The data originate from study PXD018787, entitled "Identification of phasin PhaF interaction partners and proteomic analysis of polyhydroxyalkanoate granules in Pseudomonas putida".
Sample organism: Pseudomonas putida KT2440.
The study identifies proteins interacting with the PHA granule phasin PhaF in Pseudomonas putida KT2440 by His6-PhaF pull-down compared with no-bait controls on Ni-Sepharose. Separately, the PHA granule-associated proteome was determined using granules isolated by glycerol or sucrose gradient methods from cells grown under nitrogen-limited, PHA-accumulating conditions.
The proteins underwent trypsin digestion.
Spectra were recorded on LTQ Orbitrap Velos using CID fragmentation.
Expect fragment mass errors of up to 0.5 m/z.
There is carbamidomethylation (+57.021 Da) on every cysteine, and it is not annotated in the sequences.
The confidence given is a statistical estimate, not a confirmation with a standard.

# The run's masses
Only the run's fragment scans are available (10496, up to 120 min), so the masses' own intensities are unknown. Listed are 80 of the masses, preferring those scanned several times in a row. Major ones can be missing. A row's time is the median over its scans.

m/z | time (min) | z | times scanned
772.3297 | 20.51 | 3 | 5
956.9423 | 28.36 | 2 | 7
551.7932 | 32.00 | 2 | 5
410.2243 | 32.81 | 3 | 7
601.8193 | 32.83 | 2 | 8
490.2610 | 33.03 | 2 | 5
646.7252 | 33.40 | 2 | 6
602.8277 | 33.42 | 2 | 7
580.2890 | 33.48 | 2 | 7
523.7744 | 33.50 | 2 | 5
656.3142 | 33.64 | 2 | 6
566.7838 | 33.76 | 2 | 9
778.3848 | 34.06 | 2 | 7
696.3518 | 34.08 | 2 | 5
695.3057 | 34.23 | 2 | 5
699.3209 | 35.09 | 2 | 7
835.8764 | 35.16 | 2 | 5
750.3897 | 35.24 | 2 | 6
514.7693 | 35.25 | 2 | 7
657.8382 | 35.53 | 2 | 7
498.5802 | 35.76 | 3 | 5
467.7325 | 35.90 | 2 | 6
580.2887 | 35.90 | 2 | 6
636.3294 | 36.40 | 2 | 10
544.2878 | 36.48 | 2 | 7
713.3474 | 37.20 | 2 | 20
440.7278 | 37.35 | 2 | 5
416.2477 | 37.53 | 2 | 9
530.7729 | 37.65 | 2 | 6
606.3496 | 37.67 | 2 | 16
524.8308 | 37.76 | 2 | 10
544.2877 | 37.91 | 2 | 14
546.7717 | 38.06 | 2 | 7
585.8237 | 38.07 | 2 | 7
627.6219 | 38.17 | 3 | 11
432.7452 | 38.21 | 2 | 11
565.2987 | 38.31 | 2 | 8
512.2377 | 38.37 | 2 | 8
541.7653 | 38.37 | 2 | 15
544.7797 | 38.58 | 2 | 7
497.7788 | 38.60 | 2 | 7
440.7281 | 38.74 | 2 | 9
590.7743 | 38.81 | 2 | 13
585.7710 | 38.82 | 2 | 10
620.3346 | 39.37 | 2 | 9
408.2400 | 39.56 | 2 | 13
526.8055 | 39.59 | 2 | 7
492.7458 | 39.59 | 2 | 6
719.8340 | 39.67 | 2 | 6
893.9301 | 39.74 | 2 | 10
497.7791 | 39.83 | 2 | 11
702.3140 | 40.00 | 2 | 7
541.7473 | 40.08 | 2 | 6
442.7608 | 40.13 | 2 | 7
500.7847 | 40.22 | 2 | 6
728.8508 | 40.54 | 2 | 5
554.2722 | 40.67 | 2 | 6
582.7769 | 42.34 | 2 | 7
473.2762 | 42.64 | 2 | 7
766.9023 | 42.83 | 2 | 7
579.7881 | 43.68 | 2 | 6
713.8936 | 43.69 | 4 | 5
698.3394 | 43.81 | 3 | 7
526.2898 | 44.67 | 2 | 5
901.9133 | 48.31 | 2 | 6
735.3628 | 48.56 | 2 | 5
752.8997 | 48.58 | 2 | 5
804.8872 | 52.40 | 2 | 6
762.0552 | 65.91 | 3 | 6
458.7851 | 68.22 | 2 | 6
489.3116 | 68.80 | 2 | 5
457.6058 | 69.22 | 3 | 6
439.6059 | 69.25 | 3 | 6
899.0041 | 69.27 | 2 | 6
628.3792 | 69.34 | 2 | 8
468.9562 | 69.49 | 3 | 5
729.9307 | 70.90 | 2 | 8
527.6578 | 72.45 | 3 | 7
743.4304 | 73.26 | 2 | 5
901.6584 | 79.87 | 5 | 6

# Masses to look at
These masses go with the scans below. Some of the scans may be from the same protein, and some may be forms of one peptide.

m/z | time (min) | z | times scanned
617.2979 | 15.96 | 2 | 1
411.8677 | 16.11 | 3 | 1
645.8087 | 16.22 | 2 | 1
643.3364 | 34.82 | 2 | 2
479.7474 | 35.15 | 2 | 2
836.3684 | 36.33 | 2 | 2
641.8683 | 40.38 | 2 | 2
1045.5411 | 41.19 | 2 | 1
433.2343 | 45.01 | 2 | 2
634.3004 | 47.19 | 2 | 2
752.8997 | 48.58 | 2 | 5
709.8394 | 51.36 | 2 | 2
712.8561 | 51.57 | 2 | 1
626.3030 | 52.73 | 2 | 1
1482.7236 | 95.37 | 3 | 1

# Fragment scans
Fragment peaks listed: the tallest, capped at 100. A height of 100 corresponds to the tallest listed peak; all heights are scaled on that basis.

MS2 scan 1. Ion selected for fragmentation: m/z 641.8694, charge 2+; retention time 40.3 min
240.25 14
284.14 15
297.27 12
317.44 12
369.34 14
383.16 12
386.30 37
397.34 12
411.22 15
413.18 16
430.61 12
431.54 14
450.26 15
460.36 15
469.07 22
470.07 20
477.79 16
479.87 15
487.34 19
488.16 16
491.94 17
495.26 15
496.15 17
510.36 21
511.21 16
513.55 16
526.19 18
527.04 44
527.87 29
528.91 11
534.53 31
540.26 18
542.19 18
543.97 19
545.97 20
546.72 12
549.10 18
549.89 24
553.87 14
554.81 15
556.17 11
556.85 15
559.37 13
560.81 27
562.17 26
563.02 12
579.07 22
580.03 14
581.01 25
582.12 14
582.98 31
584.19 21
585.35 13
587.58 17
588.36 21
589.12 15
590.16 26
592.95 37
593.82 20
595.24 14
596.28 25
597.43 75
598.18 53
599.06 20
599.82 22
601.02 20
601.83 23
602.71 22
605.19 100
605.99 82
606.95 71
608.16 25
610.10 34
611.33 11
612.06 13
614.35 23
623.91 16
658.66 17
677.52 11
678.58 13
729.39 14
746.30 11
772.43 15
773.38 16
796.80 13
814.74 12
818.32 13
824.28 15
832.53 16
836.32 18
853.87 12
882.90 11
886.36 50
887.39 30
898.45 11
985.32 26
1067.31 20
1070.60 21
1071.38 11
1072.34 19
Fragment assignments:
y4: 386.30
y5: 487.34
y8: 772.43
y9: 886.36
y11: 1070.60
b3: 284.14
b4: 397.34
y9 iso1: 887.39
First choice: IVAINEGVTPAAK
ID confidence: possible
Protein: Diguanylate cyclase with phosphodiesterase domain (yegE, Q88M14), if the peptide is right

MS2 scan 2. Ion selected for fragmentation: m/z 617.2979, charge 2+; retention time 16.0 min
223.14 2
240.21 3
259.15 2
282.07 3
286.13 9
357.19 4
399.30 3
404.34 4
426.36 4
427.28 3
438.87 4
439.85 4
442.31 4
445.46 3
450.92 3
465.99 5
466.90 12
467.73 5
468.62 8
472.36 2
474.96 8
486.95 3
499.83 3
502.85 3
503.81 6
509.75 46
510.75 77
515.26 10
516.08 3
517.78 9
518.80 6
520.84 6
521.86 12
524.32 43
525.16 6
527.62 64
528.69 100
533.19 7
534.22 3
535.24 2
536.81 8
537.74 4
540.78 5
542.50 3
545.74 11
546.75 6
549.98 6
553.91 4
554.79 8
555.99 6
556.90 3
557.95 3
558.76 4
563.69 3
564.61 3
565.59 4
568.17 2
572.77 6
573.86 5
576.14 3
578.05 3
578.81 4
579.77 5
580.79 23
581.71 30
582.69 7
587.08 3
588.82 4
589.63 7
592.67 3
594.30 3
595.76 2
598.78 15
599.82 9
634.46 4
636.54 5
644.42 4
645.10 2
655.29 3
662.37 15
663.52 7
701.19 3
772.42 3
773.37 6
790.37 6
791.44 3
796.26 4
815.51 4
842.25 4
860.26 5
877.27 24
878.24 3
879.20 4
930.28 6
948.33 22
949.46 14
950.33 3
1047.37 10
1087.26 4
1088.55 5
Fragment assignments:
y4: 533.19
y5: 662.37
y6: 790.37
y7: 877.27
y8: 948.33
y8++: 474.96
y9: 1047.37
y9++: 524.32
b3: 286.13
b7: 701.19
y7-NH3: 860.26
y4-H2O or y9-H2O++: 515.26
y4 iso1: 534.22
y5 iso1: 663.52
y6 iso1: 791.44
y7 iso1: 878.24
y8 iso1: 949.46
First choice: GEVASQEEKEK
ID confidence: confident
Protein: Potassium binding protein Kbp (ygaU, Q88R76)

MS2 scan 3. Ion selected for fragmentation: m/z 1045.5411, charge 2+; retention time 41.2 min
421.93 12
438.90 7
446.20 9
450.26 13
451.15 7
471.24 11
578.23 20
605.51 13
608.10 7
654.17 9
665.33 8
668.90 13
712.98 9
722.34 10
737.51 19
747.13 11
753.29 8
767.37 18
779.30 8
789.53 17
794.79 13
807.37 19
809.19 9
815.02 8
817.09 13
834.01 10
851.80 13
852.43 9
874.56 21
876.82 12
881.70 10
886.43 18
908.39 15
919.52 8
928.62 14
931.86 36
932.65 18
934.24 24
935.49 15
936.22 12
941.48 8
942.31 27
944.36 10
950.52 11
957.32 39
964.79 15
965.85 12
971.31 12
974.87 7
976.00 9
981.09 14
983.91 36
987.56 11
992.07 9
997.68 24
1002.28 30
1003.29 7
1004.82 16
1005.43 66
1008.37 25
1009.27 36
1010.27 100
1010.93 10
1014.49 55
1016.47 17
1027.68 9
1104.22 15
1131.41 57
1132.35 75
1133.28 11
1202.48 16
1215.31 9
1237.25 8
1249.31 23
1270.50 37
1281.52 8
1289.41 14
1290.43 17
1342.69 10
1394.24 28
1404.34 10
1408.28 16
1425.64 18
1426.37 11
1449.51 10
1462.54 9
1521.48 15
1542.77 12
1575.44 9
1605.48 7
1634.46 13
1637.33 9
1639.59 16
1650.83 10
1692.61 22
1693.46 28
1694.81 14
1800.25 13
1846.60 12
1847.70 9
Fragment assignments:
y6: 608.10
y7: 665.33
y9: 807.37
y12: 1131.41
y13: 1202.48
y14: 1289.41
y18: 1605.48
y19: 1692.61
y21++: 931.86
b16: 1425.64
b19: 1650.83
b21: 1846.60
b11-H2O: 941.48
b11-NH3: 942.31
y19 iso1: 1693.46
b21 iso1: 1847.70
First choice: LNAVSSGGDSAPVQAAGPAPVPK
ID confidence: probable
Protein: Ribonucleoside-diphosphate reductase (nrdA, Q88NM8)

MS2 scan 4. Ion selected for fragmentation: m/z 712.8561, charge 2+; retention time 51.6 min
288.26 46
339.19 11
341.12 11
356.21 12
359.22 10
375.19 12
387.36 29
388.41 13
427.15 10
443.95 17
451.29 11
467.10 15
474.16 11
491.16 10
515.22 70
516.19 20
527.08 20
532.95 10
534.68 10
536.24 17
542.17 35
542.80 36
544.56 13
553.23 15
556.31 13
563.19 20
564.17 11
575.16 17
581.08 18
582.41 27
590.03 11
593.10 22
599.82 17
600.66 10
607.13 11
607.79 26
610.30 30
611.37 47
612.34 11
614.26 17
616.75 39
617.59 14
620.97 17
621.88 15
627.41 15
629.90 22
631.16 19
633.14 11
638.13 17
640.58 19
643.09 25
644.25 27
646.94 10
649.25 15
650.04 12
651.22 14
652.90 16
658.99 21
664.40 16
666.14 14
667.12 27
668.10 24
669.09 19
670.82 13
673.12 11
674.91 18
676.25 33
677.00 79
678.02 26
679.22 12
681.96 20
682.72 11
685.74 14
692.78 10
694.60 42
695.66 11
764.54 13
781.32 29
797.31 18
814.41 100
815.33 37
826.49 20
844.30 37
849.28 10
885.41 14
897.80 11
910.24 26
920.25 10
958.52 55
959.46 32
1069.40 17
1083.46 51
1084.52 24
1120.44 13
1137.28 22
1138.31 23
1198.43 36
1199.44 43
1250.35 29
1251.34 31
Fragment assignments:
y2: 288.26
y3: 387.36
y4: 515.22
y5: 644.25
y7: 844.30
y8: 958.52
b4: 339.19
b5: 467.10
b6: 581.08
b8: 781.32
b9: 910.24
b6-H2O: 563.19
b11-NH3: 1120.44
y4 iso1: 516.19
y8 iso1: 959.46
First choice: [-17.0265]-QVGAQNEAEQVLR
ID confidence: confident
Protein: Heme biosynthesis protein (PP_0189, Q88RE2)

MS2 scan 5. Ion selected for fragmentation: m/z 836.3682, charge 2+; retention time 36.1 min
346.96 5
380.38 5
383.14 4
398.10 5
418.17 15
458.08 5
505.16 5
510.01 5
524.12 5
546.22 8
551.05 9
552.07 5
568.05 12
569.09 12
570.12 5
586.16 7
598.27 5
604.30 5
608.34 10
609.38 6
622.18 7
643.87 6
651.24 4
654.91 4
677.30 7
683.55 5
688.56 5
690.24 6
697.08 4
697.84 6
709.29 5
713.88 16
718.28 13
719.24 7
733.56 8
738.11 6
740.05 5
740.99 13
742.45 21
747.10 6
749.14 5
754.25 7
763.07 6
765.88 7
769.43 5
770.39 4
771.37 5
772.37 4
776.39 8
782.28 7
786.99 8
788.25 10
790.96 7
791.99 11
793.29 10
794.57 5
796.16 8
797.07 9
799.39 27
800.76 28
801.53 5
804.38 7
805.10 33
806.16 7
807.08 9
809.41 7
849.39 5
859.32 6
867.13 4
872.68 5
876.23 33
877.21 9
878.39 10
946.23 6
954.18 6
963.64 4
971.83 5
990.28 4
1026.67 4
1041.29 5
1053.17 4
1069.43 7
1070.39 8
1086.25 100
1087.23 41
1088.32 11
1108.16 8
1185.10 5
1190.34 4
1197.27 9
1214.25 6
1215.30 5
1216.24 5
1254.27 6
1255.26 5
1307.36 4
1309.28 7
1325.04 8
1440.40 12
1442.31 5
Fragment assignments:
y3: 346.96
y4: 418.17
y6: 604.30
y7: 718.28
y8: 805.10
y9: 876.23
y11: 1086.25
y14++: 713.88
y15++: 742.45
b5: 458.08
b8: 796.16
b9: 867.13
b10: 954.18
b13: 1254.27
b15: 1440.40
y8-NH3: 788.25
y11-NH3: 1069.43
y12-NH3: 1197.27
b6-H2O: 568.05
b9-H2O: 849.39
b14-H2O: 1307.36
y7 iso1: 719.24
y8 iso1: 806.16
y9 iso1: 877.21
y11 iso1: 1087.23
b13 iso1: 1255.26
First choice: GMGPDQPIASNADAN[+0.9840]GR
ID confidence: confident
Protein: OmpA/MotB domain-containing protein (yiaD, Q88PS5)

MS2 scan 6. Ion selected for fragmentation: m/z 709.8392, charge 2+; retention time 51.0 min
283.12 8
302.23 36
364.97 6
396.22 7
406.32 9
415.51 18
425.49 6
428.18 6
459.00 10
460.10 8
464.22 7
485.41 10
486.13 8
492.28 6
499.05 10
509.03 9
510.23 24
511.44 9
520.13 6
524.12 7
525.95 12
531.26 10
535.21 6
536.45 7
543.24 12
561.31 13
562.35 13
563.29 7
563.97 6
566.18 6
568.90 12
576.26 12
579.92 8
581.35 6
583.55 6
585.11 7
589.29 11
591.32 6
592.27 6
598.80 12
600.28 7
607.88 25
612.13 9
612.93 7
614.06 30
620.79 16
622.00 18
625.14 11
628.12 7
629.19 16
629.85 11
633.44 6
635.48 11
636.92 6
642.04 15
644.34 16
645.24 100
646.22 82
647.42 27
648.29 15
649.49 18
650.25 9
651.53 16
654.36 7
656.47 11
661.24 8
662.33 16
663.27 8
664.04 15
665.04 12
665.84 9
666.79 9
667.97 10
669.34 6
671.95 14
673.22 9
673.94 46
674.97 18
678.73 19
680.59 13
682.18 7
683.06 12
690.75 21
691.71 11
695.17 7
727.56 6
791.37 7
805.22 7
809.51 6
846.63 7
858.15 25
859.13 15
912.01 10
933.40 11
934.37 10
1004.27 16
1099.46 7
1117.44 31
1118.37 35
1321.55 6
Fragment assignments:
y3: 302.23
y5: 486.13
y6: 614.06
y8: 858.15
b5: 561.31
b7: 805.22
b8: 933.40
b9: 1004.27
b10: 1117.44
b5-H2O: 543.24
b10-H2O: 1099.46
y8 iso1: 859.13
First choice: SDKETPFQALPDA
ID confidence: confident
Protein: Transporter (yjiY, Q88E27)

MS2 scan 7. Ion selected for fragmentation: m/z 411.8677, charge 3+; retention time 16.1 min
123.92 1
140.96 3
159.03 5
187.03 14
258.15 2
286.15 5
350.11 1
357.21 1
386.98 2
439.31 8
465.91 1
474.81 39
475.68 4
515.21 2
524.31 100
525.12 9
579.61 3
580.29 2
Same neutral mass as scan 2, in a different charge state and at about the same time. The peaks in common include scan 2's b3, y8++ and y9++.
Fragment assignments:
y7++: 439.31
y8++: 474.81
y9++: 524.31
b2: 187.03
b3: 286.15
b4: 357.21
a2: 159.03
First choice: GEVASQEEKEK
ID confidence: probable
Protein: Potassium binding protein Kbp (ygaU, Q88R76)

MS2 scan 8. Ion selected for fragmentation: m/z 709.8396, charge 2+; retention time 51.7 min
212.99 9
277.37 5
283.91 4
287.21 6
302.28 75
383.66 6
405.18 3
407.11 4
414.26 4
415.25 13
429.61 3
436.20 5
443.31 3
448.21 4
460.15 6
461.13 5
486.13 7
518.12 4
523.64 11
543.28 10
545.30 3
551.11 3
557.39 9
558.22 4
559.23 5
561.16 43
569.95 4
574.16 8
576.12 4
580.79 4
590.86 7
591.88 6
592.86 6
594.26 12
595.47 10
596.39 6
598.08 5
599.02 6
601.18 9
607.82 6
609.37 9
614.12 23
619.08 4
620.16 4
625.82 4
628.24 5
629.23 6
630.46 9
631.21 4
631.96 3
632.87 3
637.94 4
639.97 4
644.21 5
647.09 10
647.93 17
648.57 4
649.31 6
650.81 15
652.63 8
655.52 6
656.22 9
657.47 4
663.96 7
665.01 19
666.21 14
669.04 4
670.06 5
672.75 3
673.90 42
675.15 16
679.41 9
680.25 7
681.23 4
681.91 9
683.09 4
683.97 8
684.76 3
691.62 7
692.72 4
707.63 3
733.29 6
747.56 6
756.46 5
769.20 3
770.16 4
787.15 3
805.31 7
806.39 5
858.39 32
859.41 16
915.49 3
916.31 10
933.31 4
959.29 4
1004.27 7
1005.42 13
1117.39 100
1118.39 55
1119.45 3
The same precursor as scan 6. Recurring here: scan 6's b7, b8, b9, b10, y3, y5, y6 and y8.
Fragment assignments:
y3: 302.28
y4: 415.25
y5: 486.13
y6: 614.12
y8: 858.39
b4: 460.15
b5: 561.16
b7: 805.31
b8: 933.31
b9: 1004.27
b10: 1117.39
b5-H2O: 543.28
b8-NH3: 916.31
y8 iso1: 859.41
b10 iso1: 1118.39
First choice: SDKETPFQALPDA
ID confidence: confident
Protein: Transporter (yjiY, Q88E27)

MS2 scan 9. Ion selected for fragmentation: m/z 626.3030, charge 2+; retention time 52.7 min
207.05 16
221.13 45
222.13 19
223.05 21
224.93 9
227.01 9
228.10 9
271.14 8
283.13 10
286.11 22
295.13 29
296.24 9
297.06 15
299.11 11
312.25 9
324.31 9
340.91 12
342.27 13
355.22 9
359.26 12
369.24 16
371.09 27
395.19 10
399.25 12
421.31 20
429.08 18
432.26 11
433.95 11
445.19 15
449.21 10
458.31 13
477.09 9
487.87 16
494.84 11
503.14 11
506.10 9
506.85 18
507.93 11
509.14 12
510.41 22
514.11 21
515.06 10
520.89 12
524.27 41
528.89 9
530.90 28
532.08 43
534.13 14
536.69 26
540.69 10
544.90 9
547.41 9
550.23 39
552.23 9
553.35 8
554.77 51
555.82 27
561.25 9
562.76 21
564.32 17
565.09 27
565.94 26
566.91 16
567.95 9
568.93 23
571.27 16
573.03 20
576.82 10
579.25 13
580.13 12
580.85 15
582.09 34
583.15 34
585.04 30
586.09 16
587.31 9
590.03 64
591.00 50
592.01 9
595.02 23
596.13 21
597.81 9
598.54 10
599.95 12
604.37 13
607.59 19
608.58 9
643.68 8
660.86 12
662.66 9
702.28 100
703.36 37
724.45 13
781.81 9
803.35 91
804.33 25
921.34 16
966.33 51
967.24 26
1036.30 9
Fragment assignments:
y6: 702.28
y7: 803.35
y8: 966.33
b3: 286.11
b4: 449.21
b5: 550.23
y6 iso1: 703.36
y7 iso1: 804.33
y8 iso1: 967.24
First choice: DGLYTPGMELR
ID confidence: confident
Protein: Electron transfer flavoprotein-ubiquinone oxidoreductase (PP_4203, Q88F95)

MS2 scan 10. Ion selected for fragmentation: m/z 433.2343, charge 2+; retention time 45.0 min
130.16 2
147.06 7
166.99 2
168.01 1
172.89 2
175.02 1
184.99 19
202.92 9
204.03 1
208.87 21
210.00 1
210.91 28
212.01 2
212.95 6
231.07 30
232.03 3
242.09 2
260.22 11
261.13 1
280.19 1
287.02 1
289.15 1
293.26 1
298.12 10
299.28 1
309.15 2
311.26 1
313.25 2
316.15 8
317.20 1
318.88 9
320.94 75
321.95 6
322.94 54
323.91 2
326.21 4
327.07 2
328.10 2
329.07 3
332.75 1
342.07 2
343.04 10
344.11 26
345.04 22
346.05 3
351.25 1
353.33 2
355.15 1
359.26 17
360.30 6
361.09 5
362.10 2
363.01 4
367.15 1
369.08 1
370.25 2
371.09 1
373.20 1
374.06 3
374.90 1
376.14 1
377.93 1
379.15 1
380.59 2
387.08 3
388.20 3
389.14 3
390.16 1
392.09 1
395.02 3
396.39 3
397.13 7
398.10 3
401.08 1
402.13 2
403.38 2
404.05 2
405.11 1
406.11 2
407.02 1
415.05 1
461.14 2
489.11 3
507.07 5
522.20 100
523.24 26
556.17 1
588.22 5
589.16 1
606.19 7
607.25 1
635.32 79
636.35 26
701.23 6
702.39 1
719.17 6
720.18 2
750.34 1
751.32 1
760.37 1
Fragment assignments:
y1: 147.06
y2: 260.22
y3: 359.26
y4: 522.20
y5: 635.32
b2: 231.07
b3: 344.11
b5: 606.19
b2-H2O: 212.95
b3-H2O: 326.21
b4-H2O: 489.11
b5-H2O: 588.22
b6-H2O: 701.23
a2: 202.92
a3: 316.15
y3 iso1: 360.30
y4 iso1: 523.24
b5-H2O iso1: 589.16
b5 iso1: 607.25
y5 iso1: 636.35
b6-H2O iso1: 702.39
First choice: DDIYVLK
ID confidence: confident
Protein: Electron transfer flavoprotein-ubiquinone oxidoreductase (PP_4203, Q88F95)

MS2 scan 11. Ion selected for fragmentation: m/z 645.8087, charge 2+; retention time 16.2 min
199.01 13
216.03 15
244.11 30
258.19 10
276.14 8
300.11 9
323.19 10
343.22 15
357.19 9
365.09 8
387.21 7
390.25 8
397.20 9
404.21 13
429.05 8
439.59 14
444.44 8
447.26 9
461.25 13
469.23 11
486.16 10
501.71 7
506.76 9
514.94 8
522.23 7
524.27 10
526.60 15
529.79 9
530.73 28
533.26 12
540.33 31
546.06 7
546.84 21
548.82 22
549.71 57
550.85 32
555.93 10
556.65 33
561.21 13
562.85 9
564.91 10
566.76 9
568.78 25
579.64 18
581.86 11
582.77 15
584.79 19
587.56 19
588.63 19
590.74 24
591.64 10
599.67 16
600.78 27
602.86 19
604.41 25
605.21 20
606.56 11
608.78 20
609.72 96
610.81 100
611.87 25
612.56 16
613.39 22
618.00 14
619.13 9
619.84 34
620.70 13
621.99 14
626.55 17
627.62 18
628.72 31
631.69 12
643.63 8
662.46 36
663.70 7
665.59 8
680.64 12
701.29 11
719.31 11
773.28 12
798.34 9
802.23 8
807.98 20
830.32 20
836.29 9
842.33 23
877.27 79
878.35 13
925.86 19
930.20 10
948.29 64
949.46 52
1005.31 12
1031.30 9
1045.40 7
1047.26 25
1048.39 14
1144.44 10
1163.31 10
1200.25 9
Fragment assignments: none
First choice: unidentified

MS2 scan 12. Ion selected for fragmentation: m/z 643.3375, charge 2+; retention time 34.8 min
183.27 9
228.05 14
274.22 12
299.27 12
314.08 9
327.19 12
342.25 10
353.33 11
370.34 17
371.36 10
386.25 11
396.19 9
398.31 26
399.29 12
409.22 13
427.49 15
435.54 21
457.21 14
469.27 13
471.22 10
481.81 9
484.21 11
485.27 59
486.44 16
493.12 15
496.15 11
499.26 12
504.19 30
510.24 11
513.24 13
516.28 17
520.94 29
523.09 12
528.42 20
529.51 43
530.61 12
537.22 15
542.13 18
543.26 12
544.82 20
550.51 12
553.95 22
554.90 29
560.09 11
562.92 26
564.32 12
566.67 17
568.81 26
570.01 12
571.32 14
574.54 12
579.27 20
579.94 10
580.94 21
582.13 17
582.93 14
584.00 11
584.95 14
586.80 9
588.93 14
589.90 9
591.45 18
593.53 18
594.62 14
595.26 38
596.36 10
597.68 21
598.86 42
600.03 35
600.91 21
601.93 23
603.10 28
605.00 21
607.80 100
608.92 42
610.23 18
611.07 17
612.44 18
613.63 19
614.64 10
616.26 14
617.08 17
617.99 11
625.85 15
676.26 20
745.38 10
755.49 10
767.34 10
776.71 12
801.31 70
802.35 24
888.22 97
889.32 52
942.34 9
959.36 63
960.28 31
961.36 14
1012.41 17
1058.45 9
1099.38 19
Fragment assignments:
y4: 504.19
y5: 603.10
y7: 801.31
y8: 888.22
y9: 959.36
y10: 1058.45
y10++: 529.51
b3: 228.05
b4: 327.19
b5: 398.31
b6: 485.27
b7-H2O: 564.32
b6 iso1: 486.44
y7 iso1: 802.35
y8 iso1: 889.32
y9 iso1: 960.28
First choice: GAVVASPTVEEAR
ID confidence: confident
Protein: Transcriptional regulator, GntR family (PP_4283, Q88F16)

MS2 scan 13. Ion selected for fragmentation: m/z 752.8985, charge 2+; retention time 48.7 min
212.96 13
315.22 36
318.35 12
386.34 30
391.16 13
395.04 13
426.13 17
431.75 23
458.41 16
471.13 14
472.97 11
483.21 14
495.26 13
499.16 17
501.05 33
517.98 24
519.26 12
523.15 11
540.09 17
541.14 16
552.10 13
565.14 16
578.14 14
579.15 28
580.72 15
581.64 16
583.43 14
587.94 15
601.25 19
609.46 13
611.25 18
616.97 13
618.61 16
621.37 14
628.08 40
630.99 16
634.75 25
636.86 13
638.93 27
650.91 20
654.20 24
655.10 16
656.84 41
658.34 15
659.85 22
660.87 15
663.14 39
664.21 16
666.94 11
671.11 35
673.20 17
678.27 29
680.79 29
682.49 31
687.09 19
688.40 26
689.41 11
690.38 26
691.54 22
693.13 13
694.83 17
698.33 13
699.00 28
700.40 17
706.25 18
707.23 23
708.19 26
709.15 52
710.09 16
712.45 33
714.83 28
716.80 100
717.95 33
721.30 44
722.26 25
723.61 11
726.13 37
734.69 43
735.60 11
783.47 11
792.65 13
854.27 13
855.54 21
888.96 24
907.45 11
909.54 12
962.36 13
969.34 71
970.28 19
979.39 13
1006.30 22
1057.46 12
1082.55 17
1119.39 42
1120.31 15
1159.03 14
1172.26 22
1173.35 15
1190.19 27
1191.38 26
Fragment assignments:
y3: 315.22
y4: 386.34
y5: 499.16
y7: 726.13
y8: 783.47
y9: 854.27
y10: 969.34
y11: 1082.55
y13++: 628.08
y14++: 671.11
b10: 1006.30
b11: 1119.39
b5-H2O: 517.98
a4: 395.04
y10 iso1: 970.28
b11 iso1: 1120.31
First choice: YSTALDAGQVLAPAK
ID confidence: confident
Protein: Transporter (yjiY, Q88E27)

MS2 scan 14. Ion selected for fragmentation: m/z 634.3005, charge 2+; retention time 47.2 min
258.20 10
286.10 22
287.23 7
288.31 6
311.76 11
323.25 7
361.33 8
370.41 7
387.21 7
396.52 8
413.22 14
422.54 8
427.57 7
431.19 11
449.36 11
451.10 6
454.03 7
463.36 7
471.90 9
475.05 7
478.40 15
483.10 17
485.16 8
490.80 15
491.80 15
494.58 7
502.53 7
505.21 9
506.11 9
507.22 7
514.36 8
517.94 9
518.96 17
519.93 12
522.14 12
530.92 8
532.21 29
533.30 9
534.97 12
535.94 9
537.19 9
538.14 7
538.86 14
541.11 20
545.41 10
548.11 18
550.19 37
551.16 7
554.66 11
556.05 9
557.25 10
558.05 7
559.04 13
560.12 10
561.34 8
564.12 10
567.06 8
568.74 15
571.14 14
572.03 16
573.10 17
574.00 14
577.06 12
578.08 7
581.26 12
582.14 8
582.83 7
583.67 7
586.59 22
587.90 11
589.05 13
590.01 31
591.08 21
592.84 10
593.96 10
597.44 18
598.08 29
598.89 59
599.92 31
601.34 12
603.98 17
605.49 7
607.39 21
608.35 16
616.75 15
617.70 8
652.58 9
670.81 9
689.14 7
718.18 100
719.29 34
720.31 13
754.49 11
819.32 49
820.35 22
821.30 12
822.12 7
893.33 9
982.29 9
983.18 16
Relative to scan 9, the neutral mass is about 16.00 Da heavier. Shared peaks include scan 9's b3 and b5. Shifted by that mass: scan 9's y6 to 718.18, y7 to 819.32, y8 to 982.29.
Fragment assignments:
y4: 564.12
y6: 718.18
y7: 819.32
y8: 982.29
b3: 286.10
b5: 550.19
b4-H2O: 431.19
b5-H2O: 532.21
a3: 258.20
b5-H2O iso1: 533.30
b5 iso1: 551.16
y6 iso1: 719.29
y7 iso1: 820.35
First choice: DGLYTPGM[+15.9949]ELR
ID confidence: probable
Protein: Electron transfer flavoprotein-ubiquinone oxidoreductase (PP_4203, Q88F95)

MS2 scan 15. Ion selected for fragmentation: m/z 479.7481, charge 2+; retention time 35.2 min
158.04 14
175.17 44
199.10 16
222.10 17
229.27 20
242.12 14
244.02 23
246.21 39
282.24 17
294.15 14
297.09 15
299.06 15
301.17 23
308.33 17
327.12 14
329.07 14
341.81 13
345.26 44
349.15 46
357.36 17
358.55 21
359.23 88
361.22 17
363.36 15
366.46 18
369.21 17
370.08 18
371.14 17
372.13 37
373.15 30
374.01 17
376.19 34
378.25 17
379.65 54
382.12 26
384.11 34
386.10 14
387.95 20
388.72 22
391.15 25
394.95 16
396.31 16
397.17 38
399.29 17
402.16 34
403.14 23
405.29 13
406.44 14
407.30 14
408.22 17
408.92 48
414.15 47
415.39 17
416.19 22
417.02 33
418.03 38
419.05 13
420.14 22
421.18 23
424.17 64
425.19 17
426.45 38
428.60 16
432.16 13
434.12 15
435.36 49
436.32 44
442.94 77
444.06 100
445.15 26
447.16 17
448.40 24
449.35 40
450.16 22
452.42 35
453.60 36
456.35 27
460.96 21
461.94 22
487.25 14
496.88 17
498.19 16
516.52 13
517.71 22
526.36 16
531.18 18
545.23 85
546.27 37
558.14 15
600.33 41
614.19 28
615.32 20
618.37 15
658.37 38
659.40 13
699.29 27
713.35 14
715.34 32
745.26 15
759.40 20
Fragment assignments:
y1: 175.17
y2: 246.21
y6: 715.34
b5: 487.25
b7: 713.35
y3 or b4: 359.23
y5 or b6: 600.33
First choice: DGADQIIAR
ID confidence: likely
Protein: Transcriptional regulator, TetR family (PP_2475, Q88K18), if the peptide is right

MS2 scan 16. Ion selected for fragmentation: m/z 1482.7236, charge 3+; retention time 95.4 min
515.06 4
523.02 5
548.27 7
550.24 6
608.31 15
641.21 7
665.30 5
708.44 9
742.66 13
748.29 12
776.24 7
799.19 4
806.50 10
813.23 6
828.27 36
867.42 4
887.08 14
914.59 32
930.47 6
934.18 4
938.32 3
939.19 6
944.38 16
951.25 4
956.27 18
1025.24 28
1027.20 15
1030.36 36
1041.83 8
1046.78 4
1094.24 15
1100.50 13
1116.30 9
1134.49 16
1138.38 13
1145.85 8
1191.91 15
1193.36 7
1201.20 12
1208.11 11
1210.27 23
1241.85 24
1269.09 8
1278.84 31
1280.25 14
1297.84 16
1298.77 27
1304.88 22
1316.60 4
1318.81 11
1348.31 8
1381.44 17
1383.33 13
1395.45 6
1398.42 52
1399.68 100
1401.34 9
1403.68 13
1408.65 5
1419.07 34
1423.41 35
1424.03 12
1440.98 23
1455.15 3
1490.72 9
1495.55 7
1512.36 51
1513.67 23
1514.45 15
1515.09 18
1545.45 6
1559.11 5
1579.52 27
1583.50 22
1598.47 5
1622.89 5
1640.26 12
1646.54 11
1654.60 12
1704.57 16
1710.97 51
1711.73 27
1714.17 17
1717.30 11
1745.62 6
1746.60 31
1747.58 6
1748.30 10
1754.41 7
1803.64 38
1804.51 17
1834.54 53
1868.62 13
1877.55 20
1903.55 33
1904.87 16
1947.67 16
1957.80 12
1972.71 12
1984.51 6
Fragment assignments:
y7: 938.32
y8: 1025.24
y9: 1138.38
y11: 1398.42
y12: 1512.36
y13: 1583.50
y14: 1746.60
y37+++: 1401.34
b12: 1348.31
b15: 1704.57
b16: 1803.64
b19++: 1030.36
b30++: 1654.60
b31++: 1710.97
b32++: 1754.41
y11-NH3: 1381.44
y12-NH3: 1495.55
b9-H2O: 951.25
b28-H2O++: 1515.09
y14 iso1: 1747.58
b16 iso1: 1804.51
First choice: ENTGGSFLYHLENNQVVVGLIVDLSYANPYLSPFDEFQR selected as M+1
ID confidence: likely
Protein: Electron transfer flavoprotein-ubiquinone oxidoreductase (PP_4203, Q88F95), if the peptide is right

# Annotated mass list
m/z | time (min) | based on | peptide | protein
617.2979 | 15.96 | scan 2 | GEVASQEEKEK | ygaU
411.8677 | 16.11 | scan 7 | GEVASQEEKEK | ygaU
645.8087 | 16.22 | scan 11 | not assigned | -
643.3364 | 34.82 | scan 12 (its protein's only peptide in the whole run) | GAVVASPTVEEAR | Transcriptional regulator, GntR family (Q88F16) (rests on one peptide)
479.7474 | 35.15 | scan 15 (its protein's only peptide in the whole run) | DGADQIIAR (uncertain) | Transcriptional regulator, TetR family (Q88K18), if the peptide is right (rests on one peptide)
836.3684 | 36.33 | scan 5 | GMGPDQPIASNADAN[+0.9840]GR | yiaD
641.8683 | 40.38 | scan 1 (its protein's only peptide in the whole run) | IVAINEGVTPAAK (only a guess) | yegE, if the peptide is right (rests on one peptide)
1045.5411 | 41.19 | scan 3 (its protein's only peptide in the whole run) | LNAVSSGGDSAPVQAAGPAPVPK | nrdA (rests on one peptide)
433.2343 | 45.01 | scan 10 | DDIYVLK | Electron transfer flavoprotein-ubiquinone oxidoreductase (Q88F95)
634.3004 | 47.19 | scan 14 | DGLYTPGM[+15.9949]ELR | Electron transfer flavoprotein-ubiquinone oxidoreductase (Q88F95)
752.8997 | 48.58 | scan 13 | YSTALDAGQVLAPAK | yjiY
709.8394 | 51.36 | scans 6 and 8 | SDKETPFQALPDA | yjiY
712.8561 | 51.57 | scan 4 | [-17.0265]-QVGAQNEAEQVLR | Heme biosynthesis protein (Q88RE2)
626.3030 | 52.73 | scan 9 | DGLYTPGMELR | Electron transfer flavoprotein-ubiquinone oxidoreductase (Q88F95)
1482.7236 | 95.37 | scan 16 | ENTGGSFLYHLENNQVVVGLIVDLSYANPYLSPFDEFQR selected as M+1 (uncertain) | Electron transfer flavoprotein-ubiquinone oxidoreductase (Q88F95), if the peptide is right

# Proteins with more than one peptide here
- Scans 6, 8 and 13: 2 peptides of Transporter (yjiY, Q88E27). These scans cover residues 615-629 and 676-688 of its 688 residues.
- Scans 9, 10 and 14: 2 peptides of Electron transfer flavoprotein-ubiquinone oxidoreductase (PP_4203, Q88F95). These scans cover residues 90-96 and 176-186 of its 560 residues. Scan 16 may belong here too.